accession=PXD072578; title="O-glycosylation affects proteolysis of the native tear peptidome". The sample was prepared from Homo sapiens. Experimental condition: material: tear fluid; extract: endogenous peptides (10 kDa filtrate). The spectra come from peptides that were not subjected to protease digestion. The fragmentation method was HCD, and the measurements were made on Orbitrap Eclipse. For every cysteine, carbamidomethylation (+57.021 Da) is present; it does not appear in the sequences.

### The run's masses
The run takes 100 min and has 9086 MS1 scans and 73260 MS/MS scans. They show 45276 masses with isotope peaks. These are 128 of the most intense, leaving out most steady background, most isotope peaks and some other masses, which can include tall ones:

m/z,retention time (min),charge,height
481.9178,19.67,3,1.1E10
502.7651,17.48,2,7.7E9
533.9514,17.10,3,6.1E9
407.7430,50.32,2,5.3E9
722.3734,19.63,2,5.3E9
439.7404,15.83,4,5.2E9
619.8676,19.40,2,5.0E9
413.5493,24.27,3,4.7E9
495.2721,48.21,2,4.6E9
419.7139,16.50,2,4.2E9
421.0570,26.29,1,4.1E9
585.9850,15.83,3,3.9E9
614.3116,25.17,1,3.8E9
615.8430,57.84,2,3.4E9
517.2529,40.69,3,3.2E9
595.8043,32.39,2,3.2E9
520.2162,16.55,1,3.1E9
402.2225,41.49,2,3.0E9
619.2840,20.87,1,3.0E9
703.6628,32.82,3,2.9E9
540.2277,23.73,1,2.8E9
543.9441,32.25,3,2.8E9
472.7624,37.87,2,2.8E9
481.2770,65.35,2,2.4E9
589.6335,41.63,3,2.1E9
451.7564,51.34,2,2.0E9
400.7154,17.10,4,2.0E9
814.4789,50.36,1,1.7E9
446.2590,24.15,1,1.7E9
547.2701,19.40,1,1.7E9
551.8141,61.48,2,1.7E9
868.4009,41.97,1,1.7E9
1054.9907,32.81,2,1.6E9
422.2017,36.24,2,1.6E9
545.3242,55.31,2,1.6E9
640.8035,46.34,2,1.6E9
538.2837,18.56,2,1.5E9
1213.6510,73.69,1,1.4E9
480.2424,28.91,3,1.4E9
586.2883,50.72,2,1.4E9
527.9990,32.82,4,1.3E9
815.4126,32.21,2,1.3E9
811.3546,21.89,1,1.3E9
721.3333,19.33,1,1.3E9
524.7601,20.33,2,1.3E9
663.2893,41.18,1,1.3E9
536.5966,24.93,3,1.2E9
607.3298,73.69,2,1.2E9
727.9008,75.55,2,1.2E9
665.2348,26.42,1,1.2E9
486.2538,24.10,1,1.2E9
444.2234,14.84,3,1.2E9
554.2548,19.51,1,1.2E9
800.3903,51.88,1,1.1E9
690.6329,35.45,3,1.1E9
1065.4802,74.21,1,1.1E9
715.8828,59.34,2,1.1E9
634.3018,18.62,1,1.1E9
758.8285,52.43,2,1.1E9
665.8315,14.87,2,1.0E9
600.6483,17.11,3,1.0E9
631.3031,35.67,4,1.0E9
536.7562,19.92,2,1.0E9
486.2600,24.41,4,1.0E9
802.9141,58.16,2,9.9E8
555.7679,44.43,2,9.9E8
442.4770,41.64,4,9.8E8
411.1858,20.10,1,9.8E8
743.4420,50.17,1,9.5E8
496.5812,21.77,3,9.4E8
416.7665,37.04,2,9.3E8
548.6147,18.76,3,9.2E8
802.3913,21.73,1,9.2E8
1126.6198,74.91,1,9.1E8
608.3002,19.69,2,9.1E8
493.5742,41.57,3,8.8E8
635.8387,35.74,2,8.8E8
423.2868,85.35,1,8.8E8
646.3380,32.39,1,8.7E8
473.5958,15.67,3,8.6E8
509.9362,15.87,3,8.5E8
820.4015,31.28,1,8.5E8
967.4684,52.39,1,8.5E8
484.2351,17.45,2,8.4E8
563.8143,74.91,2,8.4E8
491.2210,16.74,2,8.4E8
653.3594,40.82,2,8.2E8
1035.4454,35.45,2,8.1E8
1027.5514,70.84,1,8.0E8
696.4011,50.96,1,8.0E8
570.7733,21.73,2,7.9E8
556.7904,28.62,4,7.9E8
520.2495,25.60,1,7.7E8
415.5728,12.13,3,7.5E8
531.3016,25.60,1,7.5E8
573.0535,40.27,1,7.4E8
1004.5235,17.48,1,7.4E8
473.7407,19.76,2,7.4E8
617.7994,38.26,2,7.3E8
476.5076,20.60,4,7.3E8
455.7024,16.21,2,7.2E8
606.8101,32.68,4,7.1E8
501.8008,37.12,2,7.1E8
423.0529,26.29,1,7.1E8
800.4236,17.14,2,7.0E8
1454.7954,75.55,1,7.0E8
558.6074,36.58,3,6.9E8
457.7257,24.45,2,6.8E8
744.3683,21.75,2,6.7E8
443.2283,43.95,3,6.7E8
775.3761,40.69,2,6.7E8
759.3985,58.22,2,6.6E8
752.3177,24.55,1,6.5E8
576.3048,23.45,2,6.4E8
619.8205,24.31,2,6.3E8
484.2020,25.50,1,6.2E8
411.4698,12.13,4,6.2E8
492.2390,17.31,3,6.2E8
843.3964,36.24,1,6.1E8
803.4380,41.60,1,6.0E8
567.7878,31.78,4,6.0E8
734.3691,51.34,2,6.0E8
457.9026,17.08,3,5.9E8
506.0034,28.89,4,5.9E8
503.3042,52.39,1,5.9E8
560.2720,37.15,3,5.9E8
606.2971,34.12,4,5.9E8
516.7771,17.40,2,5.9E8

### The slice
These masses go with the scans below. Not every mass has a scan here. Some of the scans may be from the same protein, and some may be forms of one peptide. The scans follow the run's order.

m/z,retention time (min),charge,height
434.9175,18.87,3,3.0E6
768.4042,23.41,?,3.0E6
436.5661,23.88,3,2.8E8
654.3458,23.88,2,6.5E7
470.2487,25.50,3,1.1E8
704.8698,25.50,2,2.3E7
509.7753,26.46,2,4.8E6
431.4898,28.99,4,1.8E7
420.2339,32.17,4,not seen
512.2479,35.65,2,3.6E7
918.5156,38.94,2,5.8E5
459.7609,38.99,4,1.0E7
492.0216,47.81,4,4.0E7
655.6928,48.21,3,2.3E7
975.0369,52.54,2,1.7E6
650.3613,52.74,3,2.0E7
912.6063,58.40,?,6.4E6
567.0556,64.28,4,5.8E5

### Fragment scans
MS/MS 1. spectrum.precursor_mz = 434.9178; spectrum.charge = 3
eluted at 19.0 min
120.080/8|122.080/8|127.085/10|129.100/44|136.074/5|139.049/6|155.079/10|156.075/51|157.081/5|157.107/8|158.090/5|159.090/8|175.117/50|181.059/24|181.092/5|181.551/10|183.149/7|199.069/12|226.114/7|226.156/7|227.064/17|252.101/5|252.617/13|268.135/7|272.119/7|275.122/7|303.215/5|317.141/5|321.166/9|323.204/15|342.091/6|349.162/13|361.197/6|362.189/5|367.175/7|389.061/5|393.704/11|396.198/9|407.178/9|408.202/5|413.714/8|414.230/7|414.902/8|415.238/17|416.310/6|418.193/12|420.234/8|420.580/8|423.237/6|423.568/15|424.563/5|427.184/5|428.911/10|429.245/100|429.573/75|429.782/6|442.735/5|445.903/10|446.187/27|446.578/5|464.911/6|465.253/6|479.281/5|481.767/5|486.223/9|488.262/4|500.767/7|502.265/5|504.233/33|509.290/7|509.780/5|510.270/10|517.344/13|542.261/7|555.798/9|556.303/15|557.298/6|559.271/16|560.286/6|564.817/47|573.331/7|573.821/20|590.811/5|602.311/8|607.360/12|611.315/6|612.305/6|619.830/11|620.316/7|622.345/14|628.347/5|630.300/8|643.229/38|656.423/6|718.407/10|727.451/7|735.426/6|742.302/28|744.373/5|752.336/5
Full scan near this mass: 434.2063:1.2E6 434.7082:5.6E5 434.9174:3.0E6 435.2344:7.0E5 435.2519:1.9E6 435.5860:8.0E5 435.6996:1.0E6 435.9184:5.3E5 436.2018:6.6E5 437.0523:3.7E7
Candidates:
- RCELARTLKR (0.99)
From: Lysozyme C (LYZ, P61626)
Ions assigned: 157.107 is y1-H2O, 158.090 is y1-NH3, 175.117 is y1, 303.215 is y2, 317.141 is b2, 393.704 is b6++, 418.193 is a3, 428.911 is prec-H2O+++, 429.245 is prec-NH3+++, 446.187 is b3, 500.767 is b8++, 517.344 is y4, 556.303 is b9-NH3++, 559.271 is b4, 564.817 is b9++, 573.821 is y9++, 630.300 is b5, 656.423 is y5-NH3, 727.451 is y6-NH3

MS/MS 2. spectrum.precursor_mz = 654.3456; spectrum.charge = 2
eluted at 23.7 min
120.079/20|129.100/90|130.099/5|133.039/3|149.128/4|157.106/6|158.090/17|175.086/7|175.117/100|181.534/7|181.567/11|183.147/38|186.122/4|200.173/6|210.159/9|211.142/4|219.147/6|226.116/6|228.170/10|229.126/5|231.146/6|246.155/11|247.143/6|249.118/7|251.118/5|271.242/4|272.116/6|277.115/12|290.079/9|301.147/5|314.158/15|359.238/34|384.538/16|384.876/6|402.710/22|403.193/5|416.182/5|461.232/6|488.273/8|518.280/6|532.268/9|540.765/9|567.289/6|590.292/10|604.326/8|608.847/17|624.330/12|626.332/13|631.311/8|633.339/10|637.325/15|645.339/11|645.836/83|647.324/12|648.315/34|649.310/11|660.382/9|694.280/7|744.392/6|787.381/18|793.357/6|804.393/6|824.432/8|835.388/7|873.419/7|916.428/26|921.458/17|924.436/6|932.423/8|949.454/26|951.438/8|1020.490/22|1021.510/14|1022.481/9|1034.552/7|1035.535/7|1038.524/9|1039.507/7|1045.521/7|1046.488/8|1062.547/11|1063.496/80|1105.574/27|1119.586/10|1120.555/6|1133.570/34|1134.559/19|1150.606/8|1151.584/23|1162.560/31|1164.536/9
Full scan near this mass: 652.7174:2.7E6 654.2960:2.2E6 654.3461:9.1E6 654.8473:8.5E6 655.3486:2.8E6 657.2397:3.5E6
Candidates:
- KVFERCELAR (0.99)
From: Lysozyme C (LYZ, P61626)
Ions assigned: 120.079 is immonium F, 158.090 is y1-NH3, 175.117 is y1, 200.173 is a2, 210.159 is b2-H2O, 211.142 is b2-NH3, 219.147 is internal-VF-CO, 228.170 is b2, 229.126 is y2-NH3, 246.155 is y2, 247.143 is internal-VF, 277.115 is internal-FE, 290.079 is internal-CE, 359.238 is y3, 402.710 is y6++, 540.765 is y8++, 567.289 is b9++, 590.292 is y9++, 645.339 is prec-H2O++, 645.836 is prec-NH3++, 648.315 is y5, 660.382 is b5, 787.381 is y6-NH3, 916.428 is y7-NH3, 921.458 is a7, 932.423 is b7-NH3, 949.454 is b7, 1045.521 is b8-NH3, 1062.547 is b8, 1063.496 is y8-NH3, 1105.574 is a9, 1133.570 is b9, 1162.560 is y9-NH3

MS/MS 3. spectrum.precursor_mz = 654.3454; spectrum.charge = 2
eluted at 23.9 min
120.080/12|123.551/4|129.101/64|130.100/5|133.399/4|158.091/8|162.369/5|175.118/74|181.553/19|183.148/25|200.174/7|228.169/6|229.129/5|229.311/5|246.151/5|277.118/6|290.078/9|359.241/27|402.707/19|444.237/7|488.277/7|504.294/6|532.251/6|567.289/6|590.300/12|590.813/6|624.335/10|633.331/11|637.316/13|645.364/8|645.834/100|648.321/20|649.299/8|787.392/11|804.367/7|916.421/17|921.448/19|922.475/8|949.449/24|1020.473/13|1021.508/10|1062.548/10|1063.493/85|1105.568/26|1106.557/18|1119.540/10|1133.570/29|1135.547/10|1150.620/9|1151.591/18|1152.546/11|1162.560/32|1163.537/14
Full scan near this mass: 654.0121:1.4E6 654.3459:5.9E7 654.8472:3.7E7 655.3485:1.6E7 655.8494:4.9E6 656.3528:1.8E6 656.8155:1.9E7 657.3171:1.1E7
Same precursor as scan 2 and at about the same time. Recurring here: that scan's b9, b9++, y1, y2, y3, y5, y6++ and y9++.
Candidates:
- KVFERCELAR (0.99)
From: Lysozyme C (LYZ, P61626)
Ions assigned: 120.080 is immonium F, 158.091 is y1-NH3, 175.118 is y1, 200.174 is a2, 228.169 is b2, 229.129 is y2-NH3, 246.151 is y2, 277.118 is internal-FE, 290.078 is internal-CE, 359.241 is y3, 402.707 is y6++, 488.277 is y4, 532.251 is y8-NH3++, 567.289 is b9++, 590.300 is y9++, 645.834 is prec-NH3++, 648.321 is y5, 787.392 is y6-NH3, 916.421 is y7-NH3, 949.449 is b7, 1062.548 is b8, 1063.493 is y8-NH3, 1133.570 is b9, 1162.560 is y9-NH3

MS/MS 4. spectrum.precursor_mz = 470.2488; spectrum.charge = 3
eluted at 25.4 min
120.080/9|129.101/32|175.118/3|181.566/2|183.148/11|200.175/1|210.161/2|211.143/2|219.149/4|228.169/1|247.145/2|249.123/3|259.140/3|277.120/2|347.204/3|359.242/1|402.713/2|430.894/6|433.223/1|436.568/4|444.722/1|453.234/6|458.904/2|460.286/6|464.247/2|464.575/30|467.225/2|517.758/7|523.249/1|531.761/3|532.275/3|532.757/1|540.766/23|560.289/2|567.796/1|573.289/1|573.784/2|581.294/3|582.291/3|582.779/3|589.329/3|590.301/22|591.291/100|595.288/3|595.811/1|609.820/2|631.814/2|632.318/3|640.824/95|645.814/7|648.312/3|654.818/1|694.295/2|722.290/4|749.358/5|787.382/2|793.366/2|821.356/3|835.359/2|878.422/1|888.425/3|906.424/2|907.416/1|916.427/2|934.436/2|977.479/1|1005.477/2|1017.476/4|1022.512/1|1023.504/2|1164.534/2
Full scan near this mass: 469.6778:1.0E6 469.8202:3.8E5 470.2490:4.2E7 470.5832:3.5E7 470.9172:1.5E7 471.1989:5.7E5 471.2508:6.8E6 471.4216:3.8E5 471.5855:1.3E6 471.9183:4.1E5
Against scan 2, the neutral mass is about 101.05 Da heavier. Recurring here: that scan's b2. Shifted by that mass, divided by the ion's charge: that scan's y2 to 347.204 (y3 here), y3 to 460.286 (y4 here), y5 to 749.358 (y6 here), y6++ to 453.234 (y7++ here), y8++ to 591.291 (y9++ here).
Candidates:
- KVFERCELART (0.99)
From: Lysozyme C (LYZ, P61626)
Ions assigned: 120.080 is immonium F, 200.175 is a2, 210.161 is b2-H2O, 211.143 is b2-NH3, 219.149 is internal-VF-CO, 228.169 is b2, 247.145 is internal-VF, 249.123 is internal-FE-CO, 259.140 is y2-NH3, 277.120 is internal-FE, 347.204 is y3, 444.722 is y7-NH3++, 453.234 is y7++, 460.286 is y4, 464.247 is prec-H2O+++, 464.575 is prec-NH3+++, 517.758 is y8++, 582.291 is y9-H2O++, 582.779 is y9-NH3++, 589.329 is y5, 591.291 is y9++, 631.814 is y10-H2O++, 632.318 is y10-NH3++, 640.824 is y10++, 749.358 is y6, 888.425 is y7-NH3, 1017.476 is y8-NH3, 1164.534 is y9-NH3

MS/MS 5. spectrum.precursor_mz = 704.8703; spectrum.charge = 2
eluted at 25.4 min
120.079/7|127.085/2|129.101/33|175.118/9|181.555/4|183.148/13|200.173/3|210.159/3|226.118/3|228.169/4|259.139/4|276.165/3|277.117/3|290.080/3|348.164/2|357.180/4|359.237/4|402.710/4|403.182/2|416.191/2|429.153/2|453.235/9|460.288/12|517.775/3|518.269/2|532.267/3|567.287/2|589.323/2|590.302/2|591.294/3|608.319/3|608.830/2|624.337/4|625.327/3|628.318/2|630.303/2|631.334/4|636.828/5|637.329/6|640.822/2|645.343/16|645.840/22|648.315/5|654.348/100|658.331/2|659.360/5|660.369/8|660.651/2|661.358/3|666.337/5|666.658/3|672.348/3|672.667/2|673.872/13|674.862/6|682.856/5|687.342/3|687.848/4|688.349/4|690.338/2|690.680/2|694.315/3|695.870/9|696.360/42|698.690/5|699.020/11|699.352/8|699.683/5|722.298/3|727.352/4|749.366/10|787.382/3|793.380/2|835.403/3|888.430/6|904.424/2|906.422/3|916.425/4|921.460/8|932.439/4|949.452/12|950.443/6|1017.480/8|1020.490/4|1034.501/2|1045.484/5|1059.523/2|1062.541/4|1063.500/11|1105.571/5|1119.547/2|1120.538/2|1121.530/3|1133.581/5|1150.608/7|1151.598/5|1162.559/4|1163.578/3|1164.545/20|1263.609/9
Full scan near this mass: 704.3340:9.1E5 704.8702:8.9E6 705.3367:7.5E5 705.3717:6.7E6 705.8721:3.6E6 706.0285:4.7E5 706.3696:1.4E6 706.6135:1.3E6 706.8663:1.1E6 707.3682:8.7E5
Same neutral mass as scan 4, in a different charge state and at about the same time. The peaks in common include that scan's b2, y4, y5, y6, y7++, y9++ and y10++.
Candidates:
- KVFERCELART (0.99)
From: Lysozyme C (LYZ, P61626)
Ions assigned: 120.079 is immonium F, 200.173 is a2, 210.159 is b2-H2O, 228.169 is b2, 259.139 is y2-NH3, 276.165 is y2, 453.235 is y7++, 460.288 is y4, 567.287 is b9++, 589.323 is y5, 591.294 is y9++, 636.828 is b10-NH3++, 637.329 is b10-NH3++ isotope, 640.822 is y10++, 645.343 is b10++, 645.840 is b10++ isotope, 695.870 is prec-H2O++, 696.360 is prec-NH3++, 749.366 is y6, 888.430 is y7-NH3, 921.460 is a7, 932.439 is b7-NH3, 949.452 is b7, 1017.480 is y8-NH3, 1034.501 is y8, 1062.541 is b8, 1133.581 is b9, 1163.578 is y9-H2O, 1164.545 is y9-NH3, 1263.609 is y10-NH3

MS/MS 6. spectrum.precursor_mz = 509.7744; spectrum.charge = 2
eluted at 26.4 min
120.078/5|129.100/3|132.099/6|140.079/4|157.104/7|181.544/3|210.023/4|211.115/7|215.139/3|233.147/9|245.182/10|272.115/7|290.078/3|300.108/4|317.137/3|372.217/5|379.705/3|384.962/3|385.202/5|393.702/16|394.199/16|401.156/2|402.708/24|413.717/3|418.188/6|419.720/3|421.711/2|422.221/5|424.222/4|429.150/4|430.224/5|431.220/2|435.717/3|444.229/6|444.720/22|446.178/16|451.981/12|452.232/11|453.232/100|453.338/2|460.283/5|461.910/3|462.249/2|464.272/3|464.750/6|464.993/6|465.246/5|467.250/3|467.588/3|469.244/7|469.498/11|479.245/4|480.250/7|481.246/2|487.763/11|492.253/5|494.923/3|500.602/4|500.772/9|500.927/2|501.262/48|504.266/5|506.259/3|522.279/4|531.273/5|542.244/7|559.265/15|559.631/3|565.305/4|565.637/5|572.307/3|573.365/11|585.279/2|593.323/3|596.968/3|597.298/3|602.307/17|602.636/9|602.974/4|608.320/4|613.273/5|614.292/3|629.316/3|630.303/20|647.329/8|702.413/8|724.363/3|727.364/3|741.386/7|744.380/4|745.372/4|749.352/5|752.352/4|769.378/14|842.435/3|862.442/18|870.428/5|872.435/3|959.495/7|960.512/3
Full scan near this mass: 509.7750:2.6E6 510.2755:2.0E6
Compared with scan 1, the neutral mass is about 284.20 Da lighter. The peaks in common include scan 1's b2, b3, b4, b5 and b6++. Shifted by that mass: scan 1's y4 to 233.147 (y2 here).
Candidates:
- RCELARTL (0.99)
From: Lysozyme C (LYZ, P61626)
Ions assigned: 132.099 is y1, 215.139 is y2-H2O, 233.147 is y2, 300.108 is b2-NH3, 317.137 is b2, 372.217 is y3-NH3, 393.702 is b6++, 418.188 is a3, 429.150 is b3-NH3, 435.717 is b7-NH3++, 444.229 is b7++, 446.178 is b3, 460.283 is y4, 500.772 is prec-H2O++, 501.262 is prec-NH3++, 542.244 is b4-NH3, 559.265 is b4, 573.365 is y5, 602.307 is a5, 613.273 is b5-NH3, 630.303 is b5, 702.413 is y6, 769.378 is b6-NH3, 862.442 is y7, 870.428 is b7-NH3

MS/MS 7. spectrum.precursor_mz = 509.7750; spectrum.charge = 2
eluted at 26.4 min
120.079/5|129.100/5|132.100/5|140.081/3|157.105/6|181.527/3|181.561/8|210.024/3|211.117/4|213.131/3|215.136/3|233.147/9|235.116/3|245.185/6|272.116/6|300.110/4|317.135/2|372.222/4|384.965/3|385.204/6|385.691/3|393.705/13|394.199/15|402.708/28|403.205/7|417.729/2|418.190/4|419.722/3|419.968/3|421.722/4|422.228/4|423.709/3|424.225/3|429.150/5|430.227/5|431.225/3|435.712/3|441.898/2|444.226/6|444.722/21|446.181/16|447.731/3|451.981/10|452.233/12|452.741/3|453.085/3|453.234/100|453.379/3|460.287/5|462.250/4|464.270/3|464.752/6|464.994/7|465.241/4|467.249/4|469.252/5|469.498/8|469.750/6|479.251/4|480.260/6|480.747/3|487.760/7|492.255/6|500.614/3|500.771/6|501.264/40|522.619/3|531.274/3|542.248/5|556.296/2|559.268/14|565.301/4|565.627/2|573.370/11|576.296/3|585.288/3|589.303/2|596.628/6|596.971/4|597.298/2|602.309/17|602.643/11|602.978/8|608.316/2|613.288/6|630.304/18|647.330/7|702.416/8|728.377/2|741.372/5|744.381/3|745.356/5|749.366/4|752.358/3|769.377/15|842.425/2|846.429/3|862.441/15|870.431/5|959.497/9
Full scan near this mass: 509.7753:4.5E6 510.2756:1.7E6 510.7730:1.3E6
The same precursor as scan 6 and at about the same time. The peaks in common include that scan's b6++, b7++, y1, y2, y4, y5, y6 and y7.
Candidates:
- RCELARTL (0.99)
From: Lysozyme C (LYZ, P61626)
Ions assigned: 132.100 is y1, 215.136 is y2-H2O, 233.147 is y2, 300.110 is b2-NH3, 317.135 is b2, 372.222 is y3-NH3, 393.705 is b6++, 418.190 is a3, 429.150 is b3-NH3, 435.712 is b7-NH3++, 444.226 is b7++, 446.181 is b3, 460.287 is y4, 500.771 is prec-H2O++, 501.264 is prec-NH3++, 542.248 is b4-NH3, 559.268 is b4, 573.370 is y5, 602.309 is a5, 613.288 is b5-NH3, 630.304 is b5, 702.416 is y6, 769.377 is b6-NH3, 862.441 is y7, 870.431 is b7-NH3

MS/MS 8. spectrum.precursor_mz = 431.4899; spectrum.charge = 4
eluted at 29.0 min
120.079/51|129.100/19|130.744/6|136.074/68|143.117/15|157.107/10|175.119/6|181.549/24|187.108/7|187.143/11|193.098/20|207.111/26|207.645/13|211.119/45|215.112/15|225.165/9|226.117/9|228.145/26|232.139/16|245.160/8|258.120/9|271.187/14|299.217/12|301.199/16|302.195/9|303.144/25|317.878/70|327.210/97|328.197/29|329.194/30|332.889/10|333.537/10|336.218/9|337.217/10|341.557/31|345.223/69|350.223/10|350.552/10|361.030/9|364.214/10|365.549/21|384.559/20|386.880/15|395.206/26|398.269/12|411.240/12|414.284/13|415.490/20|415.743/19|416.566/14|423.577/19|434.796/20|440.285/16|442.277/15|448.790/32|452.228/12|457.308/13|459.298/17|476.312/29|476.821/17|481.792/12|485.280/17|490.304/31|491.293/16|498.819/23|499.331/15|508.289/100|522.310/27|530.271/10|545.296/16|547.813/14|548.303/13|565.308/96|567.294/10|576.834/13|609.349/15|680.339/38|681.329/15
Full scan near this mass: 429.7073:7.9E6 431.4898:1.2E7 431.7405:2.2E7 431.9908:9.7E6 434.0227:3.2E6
Candidates:
- ARTLKRLGM[Oxidation]DGYRGI (0.99)
From: Lysozyme C (LYZ, P61626)
Ions assigned: 136.074 is immonium Y, 211.119 is b2-NH3, 228.145 is b2, 301.199 is a3, 328.197 is y3-NH3, 329.194 is b3, 345.223 is y3, 386.880 is b10+++, 414.284 is a4, 415.490 is prec-CH4SO++++, 415.743 is prec-CH4SO++++ isotope, 440.285 is b8-NH3++, 442.277 is b4, 448.790 is b8++, 499.331 is internal-RTLK, 508.289 is y4, 522.310 is b9++, 565.308 is y5, 680.339 is y6

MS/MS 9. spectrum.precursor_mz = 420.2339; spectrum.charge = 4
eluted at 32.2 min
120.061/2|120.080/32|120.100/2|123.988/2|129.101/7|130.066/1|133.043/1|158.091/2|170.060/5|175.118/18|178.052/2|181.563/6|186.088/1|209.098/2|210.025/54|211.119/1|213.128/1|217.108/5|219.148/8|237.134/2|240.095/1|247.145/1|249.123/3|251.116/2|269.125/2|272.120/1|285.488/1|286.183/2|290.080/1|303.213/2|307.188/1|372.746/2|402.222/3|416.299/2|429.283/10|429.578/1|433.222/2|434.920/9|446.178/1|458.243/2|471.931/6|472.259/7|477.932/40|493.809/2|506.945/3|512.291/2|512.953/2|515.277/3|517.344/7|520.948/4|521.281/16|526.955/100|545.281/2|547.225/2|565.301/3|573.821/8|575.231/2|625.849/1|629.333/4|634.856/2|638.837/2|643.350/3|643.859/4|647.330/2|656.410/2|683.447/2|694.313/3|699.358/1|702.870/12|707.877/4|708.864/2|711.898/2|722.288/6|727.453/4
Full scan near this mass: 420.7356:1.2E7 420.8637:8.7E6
Against scan 1, the neutral mass is about 375.17 Da heavier. The peaks in common include scan 1's y1, y2, y4 and y9++.
Candidates:
- VFERCELARTLKR (0.99)
From: Lysozyme C (LYZ, P61626)
Ions assigned: 120.080 is immonium F, 133.043 is immonium C(cam), 158.091 is y1-NH3, 175.118 is y1, 219.148 is a2, 247.145 is b2, 286.183 is y2-NH3, 290.080 is internal-CE, 303.213 is y2, 372.746 is y6++, 416.299 is y3, 429.283 is y7++, 433.222 is internal-FER, 434.920 is y10+++, 446.178 is internal-ERC, 477.932 is y11+++, 493.809 is y8++, 517.344 is y4, 526.955 is y12+++, 565.301 is y9-NH3++, 573.821 is y9++, 643.350 is y10-NH3++, 656.410 is y5-NH3, 707.877 is y11-NH3++, 727.453 is y6-NH3

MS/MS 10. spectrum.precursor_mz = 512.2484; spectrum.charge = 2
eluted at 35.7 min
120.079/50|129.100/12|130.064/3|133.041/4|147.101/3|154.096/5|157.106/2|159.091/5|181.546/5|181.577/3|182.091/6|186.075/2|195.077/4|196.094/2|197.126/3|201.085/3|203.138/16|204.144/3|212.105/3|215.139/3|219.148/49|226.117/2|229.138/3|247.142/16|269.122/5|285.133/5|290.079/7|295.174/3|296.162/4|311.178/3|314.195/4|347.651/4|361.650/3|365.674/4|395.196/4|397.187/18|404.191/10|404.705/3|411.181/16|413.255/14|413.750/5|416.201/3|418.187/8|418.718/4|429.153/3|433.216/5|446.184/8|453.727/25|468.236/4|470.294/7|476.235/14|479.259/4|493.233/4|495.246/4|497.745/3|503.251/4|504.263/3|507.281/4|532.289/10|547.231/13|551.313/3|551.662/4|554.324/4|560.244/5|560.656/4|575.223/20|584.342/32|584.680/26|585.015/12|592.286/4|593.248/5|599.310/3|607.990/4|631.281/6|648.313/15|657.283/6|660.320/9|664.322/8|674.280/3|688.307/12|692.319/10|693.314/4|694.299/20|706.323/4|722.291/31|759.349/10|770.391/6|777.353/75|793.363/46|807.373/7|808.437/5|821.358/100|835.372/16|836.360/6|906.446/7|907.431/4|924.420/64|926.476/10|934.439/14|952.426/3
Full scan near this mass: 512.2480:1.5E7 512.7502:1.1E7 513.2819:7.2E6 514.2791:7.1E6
Candidates:
- VFERCELA (0.99)
From: Lysozyme C (LYZ, P61626)
Ions assigned: 120.079 is immonium F, 133.041 is immonium C(cam), 203.138 is y2, 219.148 is a2, 247.142 is b2, 290.079 is internal-CE, 411.181 is b6++, 433.216 is internal-FER, 503.251 is prec-H2O++, 532.289 is b4, 575.223 is internal-ERCE, 593.248 is internal-FERC, 631.281 is y5-NH3, 648.313 is y5, 664.322 is a5, 692.319 is b5, 759.349 is y6-H2O, 777.353 is y6, 793.363 is a6, 821.358 is b6, 906.446 is a7, 924.420 is y7, 934.439 is b7

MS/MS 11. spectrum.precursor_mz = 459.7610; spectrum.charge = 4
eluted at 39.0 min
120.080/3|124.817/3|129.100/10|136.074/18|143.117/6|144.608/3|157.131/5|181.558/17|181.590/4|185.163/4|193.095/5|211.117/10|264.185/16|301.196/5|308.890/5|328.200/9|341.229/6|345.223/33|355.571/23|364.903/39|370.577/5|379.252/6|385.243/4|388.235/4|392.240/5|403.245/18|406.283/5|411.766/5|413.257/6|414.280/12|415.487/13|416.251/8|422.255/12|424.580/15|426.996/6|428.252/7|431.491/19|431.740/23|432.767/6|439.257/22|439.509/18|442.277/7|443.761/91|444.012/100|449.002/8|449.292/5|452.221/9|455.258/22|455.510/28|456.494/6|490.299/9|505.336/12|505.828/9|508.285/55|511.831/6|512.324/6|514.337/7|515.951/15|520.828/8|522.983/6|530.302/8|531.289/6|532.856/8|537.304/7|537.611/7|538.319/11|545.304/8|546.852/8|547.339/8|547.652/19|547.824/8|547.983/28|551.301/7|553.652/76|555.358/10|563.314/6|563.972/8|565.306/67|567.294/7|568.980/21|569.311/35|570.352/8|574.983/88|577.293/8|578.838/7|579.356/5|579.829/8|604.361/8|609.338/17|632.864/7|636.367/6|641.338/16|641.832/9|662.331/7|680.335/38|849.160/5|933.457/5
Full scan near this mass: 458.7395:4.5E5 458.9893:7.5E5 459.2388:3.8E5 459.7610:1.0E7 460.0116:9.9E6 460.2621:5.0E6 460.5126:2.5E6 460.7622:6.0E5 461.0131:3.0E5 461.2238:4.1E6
Compared with scan 8, this peptide measures about 113.08 Da heavier. Shared peaks include that scan's y3, y4, y5 and y6. Moved by the same mass, divided by the ion's charge: that scan's b2 to 341.229 (b3 here), b3 to 442.277 (b4 here), b4 to 555.358 (b5 here), b8++ to 505.336 (b9++ here), b10+++ to 424.580 (b11+++ here).
Candidates:
- LARTLKRLGM[Oxidation]DGYRGI (0.99)
From: Lysozyme C (LYZ, P61626)
Ions assigned: 136.074 is immonium Y, 157.131 is a2, 328.200 is y3-NH3, 341.229 is b3, 345.223 is y3, 411.766 is b7-NH3++, 414.280 is a4, 424.580 is b11+++, 431.491 is y15++++, 431.740 is y15++++ isotope, 442.277 is b4, 443.761 is prec-CH4SO++++, 444.012 is prec-CH4SO++++ isotope, 455.258 is prec-H2O++++, 455.510 is prec-NH3++++, 505.336 is b9++, 508.285 is y4, 551.301 is y14+++, 555.358 is b5, 565.306 is y5, 568.980 is b15+++, 569.311 is b15+++ isotope, 574.983 is y15+++, 577.293 is y10++, 609.338 is y11-CH4SO++, 636.367 is b11++, 641.338 is y11++, 662.331 is y6-H2O, 680.335 is y6

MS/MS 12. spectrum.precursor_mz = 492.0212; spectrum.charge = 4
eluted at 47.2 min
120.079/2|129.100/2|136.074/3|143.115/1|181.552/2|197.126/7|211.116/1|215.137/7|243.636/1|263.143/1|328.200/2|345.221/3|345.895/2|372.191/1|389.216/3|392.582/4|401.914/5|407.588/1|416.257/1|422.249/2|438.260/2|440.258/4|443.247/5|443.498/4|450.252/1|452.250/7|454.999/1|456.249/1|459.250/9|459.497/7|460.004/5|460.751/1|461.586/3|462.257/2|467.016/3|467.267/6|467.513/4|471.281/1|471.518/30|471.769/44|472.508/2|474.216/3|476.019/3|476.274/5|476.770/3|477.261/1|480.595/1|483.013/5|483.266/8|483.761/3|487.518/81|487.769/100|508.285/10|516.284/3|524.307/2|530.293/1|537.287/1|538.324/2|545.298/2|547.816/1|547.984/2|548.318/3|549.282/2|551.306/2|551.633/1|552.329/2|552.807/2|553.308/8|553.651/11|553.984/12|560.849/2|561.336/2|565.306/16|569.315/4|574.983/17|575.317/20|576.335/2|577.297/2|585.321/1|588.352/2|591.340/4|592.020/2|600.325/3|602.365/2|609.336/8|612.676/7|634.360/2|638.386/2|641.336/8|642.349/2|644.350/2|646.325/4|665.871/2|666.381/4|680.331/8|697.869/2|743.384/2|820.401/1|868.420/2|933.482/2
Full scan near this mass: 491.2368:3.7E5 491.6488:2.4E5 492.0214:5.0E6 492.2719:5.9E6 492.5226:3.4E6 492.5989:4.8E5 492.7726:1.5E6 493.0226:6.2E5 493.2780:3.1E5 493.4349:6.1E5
Against scan 11, this peptide measures about 129.04 Da heavier. The peaks in common include that scan's y3, y4, y5, y6, y11++, y14+++ and y15+++.
Candidates:
- ELARTLKRLGM[Oxidation]DGYRGI (0.99)
From: Lysozyme C (LYZ, P61626)
Ions assigned: 136.074 is immonium Y, 215.137 is a2, 345.221 is y3, 476.019 is prec-CH4SO++++, 476.274 is prec-CH4SO++++ isotope, 487.518 is prec-H2O++++, 487.769 is prec-H2O++++ isotope, 508.285 is y4, 551.306 is y14+++, 553.308 is b5-H2O, 560.849 is b10-H2O++, 561.336 is b10-NH3++, 565.306 is y5, 574.983 is y15+++, 575.317 is y15+++ isotope, 609.336 is y11-CH4SO++, 612.676 is y16+++, 634.360 is b11-H2O++, 641.336 is y11++, 680.331 is y6

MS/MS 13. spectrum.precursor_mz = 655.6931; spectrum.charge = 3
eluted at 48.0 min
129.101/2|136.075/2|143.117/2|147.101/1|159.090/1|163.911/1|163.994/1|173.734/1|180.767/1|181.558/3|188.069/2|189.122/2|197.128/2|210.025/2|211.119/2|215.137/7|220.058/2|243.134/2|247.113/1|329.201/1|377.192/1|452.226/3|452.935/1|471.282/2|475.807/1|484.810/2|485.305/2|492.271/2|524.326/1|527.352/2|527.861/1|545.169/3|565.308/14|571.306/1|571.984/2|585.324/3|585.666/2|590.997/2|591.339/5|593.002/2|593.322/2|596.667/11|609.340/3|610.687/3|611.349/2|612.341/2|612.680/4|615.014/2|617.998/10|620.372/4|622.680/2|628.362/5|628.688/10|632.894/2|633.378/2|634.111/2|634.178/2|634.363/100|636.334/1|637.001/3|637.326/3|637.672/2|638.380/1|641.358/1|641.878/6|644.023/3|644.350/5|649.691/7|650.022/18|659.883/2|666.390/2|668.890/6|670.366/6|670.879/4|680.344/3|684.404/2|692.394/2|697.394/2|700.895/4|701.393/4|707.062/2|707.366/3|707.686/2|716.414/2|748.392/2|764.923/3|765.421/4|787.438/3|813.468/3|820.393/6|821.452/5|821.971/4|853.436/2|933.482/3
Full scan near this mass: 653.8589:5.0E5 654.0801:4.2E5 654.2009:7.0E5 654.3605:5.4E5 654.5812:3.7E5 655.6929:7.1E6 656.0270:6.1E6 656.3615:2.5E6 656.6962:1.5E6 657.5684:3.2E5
The same neutral mass as scan 12, in a different charge state. Recurring here: that scan's y5, y6 and y16+++.
Candidates:
- ELARTLKRLGM[Oxidation]DGYRGI (0.90)
From: Lysozyme C (LYZ, P61626)
Ions assigned: 136.075 is immonium Y, 189.122 is y2, 215.137 is a2, 243.134 is b2, 377.192 is internal-GYR, 475.807 is b8-H2O++, 484.810 is b8++, 565.308 is y5, 612.680 is y16+++, 634.363 is b11-H2O++, 649.691 is prec-H2O+++, 650.022 is prec-NH3+++, 666.390 is b6-H2O, 680.344 is y6, 684.404 is b6, 700.895 is b12++, 701.393 is b12++ isotope, 748.392 is y13++, 820.393 is y8-CH4SO, 933.482 is y9-CH4SO

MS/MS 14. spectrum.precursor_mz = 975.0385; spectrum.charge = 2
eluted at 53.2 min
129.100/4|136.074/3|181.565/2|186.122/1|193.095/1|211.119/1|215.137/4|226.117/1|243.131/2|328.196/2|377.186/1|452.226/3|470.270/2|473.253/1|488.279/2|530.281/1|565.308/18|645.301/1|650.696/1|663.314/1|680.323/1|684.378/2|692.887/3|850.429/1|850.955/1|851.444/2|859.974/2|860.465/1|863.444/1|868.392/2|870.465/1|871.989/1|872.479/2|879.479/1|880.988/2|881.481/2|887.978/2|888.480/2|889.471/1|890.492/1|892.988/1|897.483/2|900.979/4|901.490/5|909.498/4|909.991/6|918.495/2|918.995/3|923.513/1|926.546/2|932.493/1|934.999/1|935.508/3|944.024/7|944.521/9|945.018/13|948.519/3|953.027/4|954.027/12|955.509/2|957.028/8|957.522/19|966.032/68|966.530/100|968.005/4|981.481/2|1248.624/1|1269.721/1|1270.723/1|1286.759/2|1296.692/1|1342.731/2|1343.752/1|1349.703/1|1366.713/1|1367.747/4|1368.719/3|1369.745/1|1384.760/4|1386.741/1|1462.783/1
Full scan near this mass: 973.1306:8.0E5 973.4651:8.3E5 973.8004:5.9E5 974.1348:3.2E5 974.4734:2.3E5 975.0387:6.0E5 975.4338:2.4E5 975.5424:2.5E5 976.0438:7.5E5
Against scan 13, this peptide measures about 16.00 Da lighter. Shared peaks include scan 13's b2 and y5. Shifted by that mass, divided by the ion's charge: scan 13's b12++ to 692.887.
Candidates:
- ELARTLKRLGMDGYRGI (0.99)
From: Lysozyme C (LYZ, P61626)
Ions assigned: 136.074 is immonium Y, 215.137 is a2, 243.131 is b2, 328.196 is y3-NH3, 470.270 is b4, 565.308 is y5, 663.314 is y6-NH3, 680.323 is y6, 684.378 is b12-NH3++, 692.887 is b12++, 868.392 is y8, 871.989 is b15-H2O++, 872.479 is b15-NH3++, 880.988 is b15++, 900.979 is b16-NH3++, 909.498 is b16++, 966.032 is prec-H2O++, 966.530 is prec-NH3++, 981.481 is y9, 1269.721 is b11, 1270.723 is b11 isotope, 1367.747 is b12-NH3, 1384.760 is b12, 1462.783 is y13-NH3

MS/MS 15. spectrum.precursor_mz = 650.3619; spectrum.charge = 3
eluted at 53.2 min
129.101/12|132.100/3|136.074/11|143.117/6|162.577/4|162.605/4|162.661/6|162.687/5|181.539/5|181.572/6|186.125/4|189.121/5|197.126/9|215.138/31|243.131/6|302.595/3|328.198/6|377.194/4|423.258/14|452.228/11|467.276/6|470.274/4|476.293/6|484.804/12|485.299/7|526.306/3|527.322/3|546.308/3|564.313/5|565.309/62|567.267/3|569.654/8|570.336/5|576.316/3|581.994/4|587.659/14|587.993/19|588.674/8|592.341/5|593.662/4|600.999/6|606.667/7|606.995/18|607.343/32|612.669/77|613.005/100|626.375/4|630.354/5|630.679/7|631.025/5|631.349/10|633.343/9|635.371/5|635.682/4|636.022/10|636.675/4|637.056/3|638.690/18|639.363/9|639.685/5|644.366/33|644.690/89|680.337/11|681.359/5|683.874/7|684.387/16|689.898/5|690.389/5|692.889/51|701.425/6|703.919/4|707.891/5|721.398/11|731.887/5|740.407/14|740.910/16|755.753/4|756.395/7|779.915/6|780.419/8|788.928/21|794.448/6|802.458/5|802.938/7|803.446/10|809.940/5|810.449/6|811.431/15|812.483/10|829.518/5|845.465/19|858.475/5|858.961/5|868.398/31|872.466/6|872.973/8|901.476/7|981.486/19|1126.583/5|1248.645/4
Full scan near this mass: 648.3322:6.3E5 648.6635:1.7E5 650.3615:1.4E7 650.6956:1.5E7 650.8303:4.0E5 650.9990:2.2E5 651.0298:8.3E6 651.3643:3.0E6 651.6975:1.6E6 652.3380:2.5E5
The same neutral mass as scan 14, at another charge and at about the same time. Recurring here: scan 14's b2, b4, b12++, y5, y6, y8 and y9.
Candidates:
- ELARTLKRLGMDGYRGI (0.99)
From: Lysozyme C (LYZ, P61626)
Ions assigned: 132.100 is y1, 136.074 is immonium Y, 189.121 is y2, 215.138 is a2, 243.131 is b2, 328.198 is y3-NH3, 377.194 is internal-GYR, 470.274 is b4, 476.293 is b8-NH3++, 484.804 is b8++, 565.309 is y5, 569.654 is y15+++, 626.375 is b11-H2O++, 633.343 is y11++, 635.371 is b11++, 644.366 is prec-H2O+++, 644.690 is prec-NH3+++, 680.337 is y6, 681.359 is y12-NH3++, 683.874 is b12-H2O++, 684.387 is b12-NH3++, 689.898 is y12++, 692.889 is b12++, 721.398 is b13++, 731.887 is y13-NH3++, 740.407 is y13++, 740.910 is y13++ isotope, 802.938 is b14++, 803.446 is b14++ isotope, 809.940 is y14-NH3++, 810.449 is y14-NH3++ isotope, 812.483 is b7, 845.465 is y15-NH3++, 868.398 is y8, 872.466 is b15-NH3++, 872.973 is b15-NH3++ isotope, 981.486 is y9, 1248.645 is y11-NH3

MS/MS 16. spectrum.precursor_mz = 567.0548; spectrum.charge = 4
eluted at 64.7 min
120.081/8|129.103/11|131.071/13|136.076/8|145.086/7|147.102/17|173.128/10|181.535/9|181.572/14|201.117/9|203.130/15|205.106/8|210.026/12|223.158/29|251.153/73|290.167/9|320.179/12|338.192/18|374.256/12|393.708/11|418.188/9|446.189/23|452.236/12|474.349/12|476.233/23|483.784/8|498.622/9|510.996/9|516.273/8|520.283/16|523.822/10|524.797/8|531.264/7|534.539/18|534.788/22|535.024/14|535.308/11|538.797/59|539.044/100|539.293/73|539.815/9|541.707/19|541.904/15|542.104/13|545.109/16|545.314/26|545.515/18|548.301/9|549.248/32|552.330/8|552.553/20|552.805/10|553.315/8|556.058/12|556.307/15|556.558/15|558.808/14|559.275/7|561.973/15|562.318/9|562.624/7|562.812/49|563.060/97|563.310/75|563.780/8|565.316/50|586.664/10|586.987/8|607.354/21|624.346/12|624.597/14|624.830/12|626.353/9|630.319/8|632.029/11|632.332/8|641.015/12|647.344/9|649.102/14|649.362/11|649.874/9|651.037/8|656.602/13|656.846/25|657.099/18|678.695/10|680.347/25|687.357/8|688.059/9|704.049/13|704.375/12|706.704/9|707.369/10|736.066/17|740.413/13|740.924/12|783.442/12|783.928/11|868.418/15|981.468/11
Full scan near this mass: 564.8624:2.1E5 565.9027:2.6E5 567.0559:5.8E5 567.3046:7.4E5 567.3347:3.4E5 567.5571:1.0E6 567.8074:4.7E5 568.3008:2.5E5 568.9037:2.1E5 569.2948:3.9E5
Against scan 15, this peptide measures about 316.13 Da heavier. Recurring here: that scan's y5, y6, y9 and y13++.
Candidates:
- RCELARTLKRLGMDGYRGI (0.90)
From: Lysozyme C (LYZ, P61626)
Ions assigned: 136.076 is immonium Y, 393.708 is b6++, 418.188 is a3, 446.189 is b3, 556.307 is b9-NH3++, 559.275 is b4, 562.812 is prec-NH3++++, 563.060 is prec-NH3++++ isotope, 563.310 is prec-NH3++++ 2nd isotope, 565.316 is y5, 586.664 is b15+++, 607.354 is y16+++, 624.346 is y11-H2O++, 624.830 is y11-NH3++, 630.319 is b5, 641.015 is b16+++, 680.347 is y6, 740.413 is y13++, 868.418 is y8, 981.468 is y9

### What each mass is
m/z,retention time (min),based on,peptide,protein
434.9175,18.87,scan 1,RCELARTLKR,LYZ
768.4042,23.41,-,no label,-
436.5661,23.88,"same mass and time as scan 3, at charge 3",KVFERCELAR,LYZ
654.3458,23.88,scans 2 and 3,KVFERCELAR,LYZ
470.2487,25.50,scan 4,KVFERCELART,LYZ
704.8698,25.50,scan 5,KVFERCELART,LYZ
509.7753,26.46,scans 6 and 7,RCELARTL,LYZ
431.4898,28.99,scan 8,ARTLKRLGM[Oxidation]DGYRGI,LYZ
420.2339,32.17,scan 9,VFERCELARTLKR,LYZ
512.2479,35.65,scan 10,VFERCELA,LYZ
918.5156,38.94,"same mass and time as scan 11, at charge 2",LARTLKRLGM[Oxidation]DGYRGI,LYZ
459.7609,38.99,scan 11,LARTLKRLGM[Oxidation]DGYRGI,LYZ
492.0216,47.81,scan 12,ELARTLKRLGM[Oxidation]DGYRGI,LYZ
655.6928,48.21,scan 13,ELARTLKRLGM[Oxidation]DGYRGI,LYZ
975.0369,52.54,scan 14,ELARTLKRLGMDGYRGI,LYZ
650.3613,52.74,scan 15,ELARTLKRLGMDGYRGI,LYZ
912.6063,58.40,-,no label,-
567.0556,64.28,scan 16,RCELARTLKRLGMDGYRGI,LYZ

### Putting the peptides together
- Scans 1, 2, 3, 4, 5, 6, 7, 8, 9, 10, 11, 12, 13, 14, 15 and 16: 10 peptides of Lysozyme C (LYZ, P61626). These scans cover residues 19-41 of its 148 residues.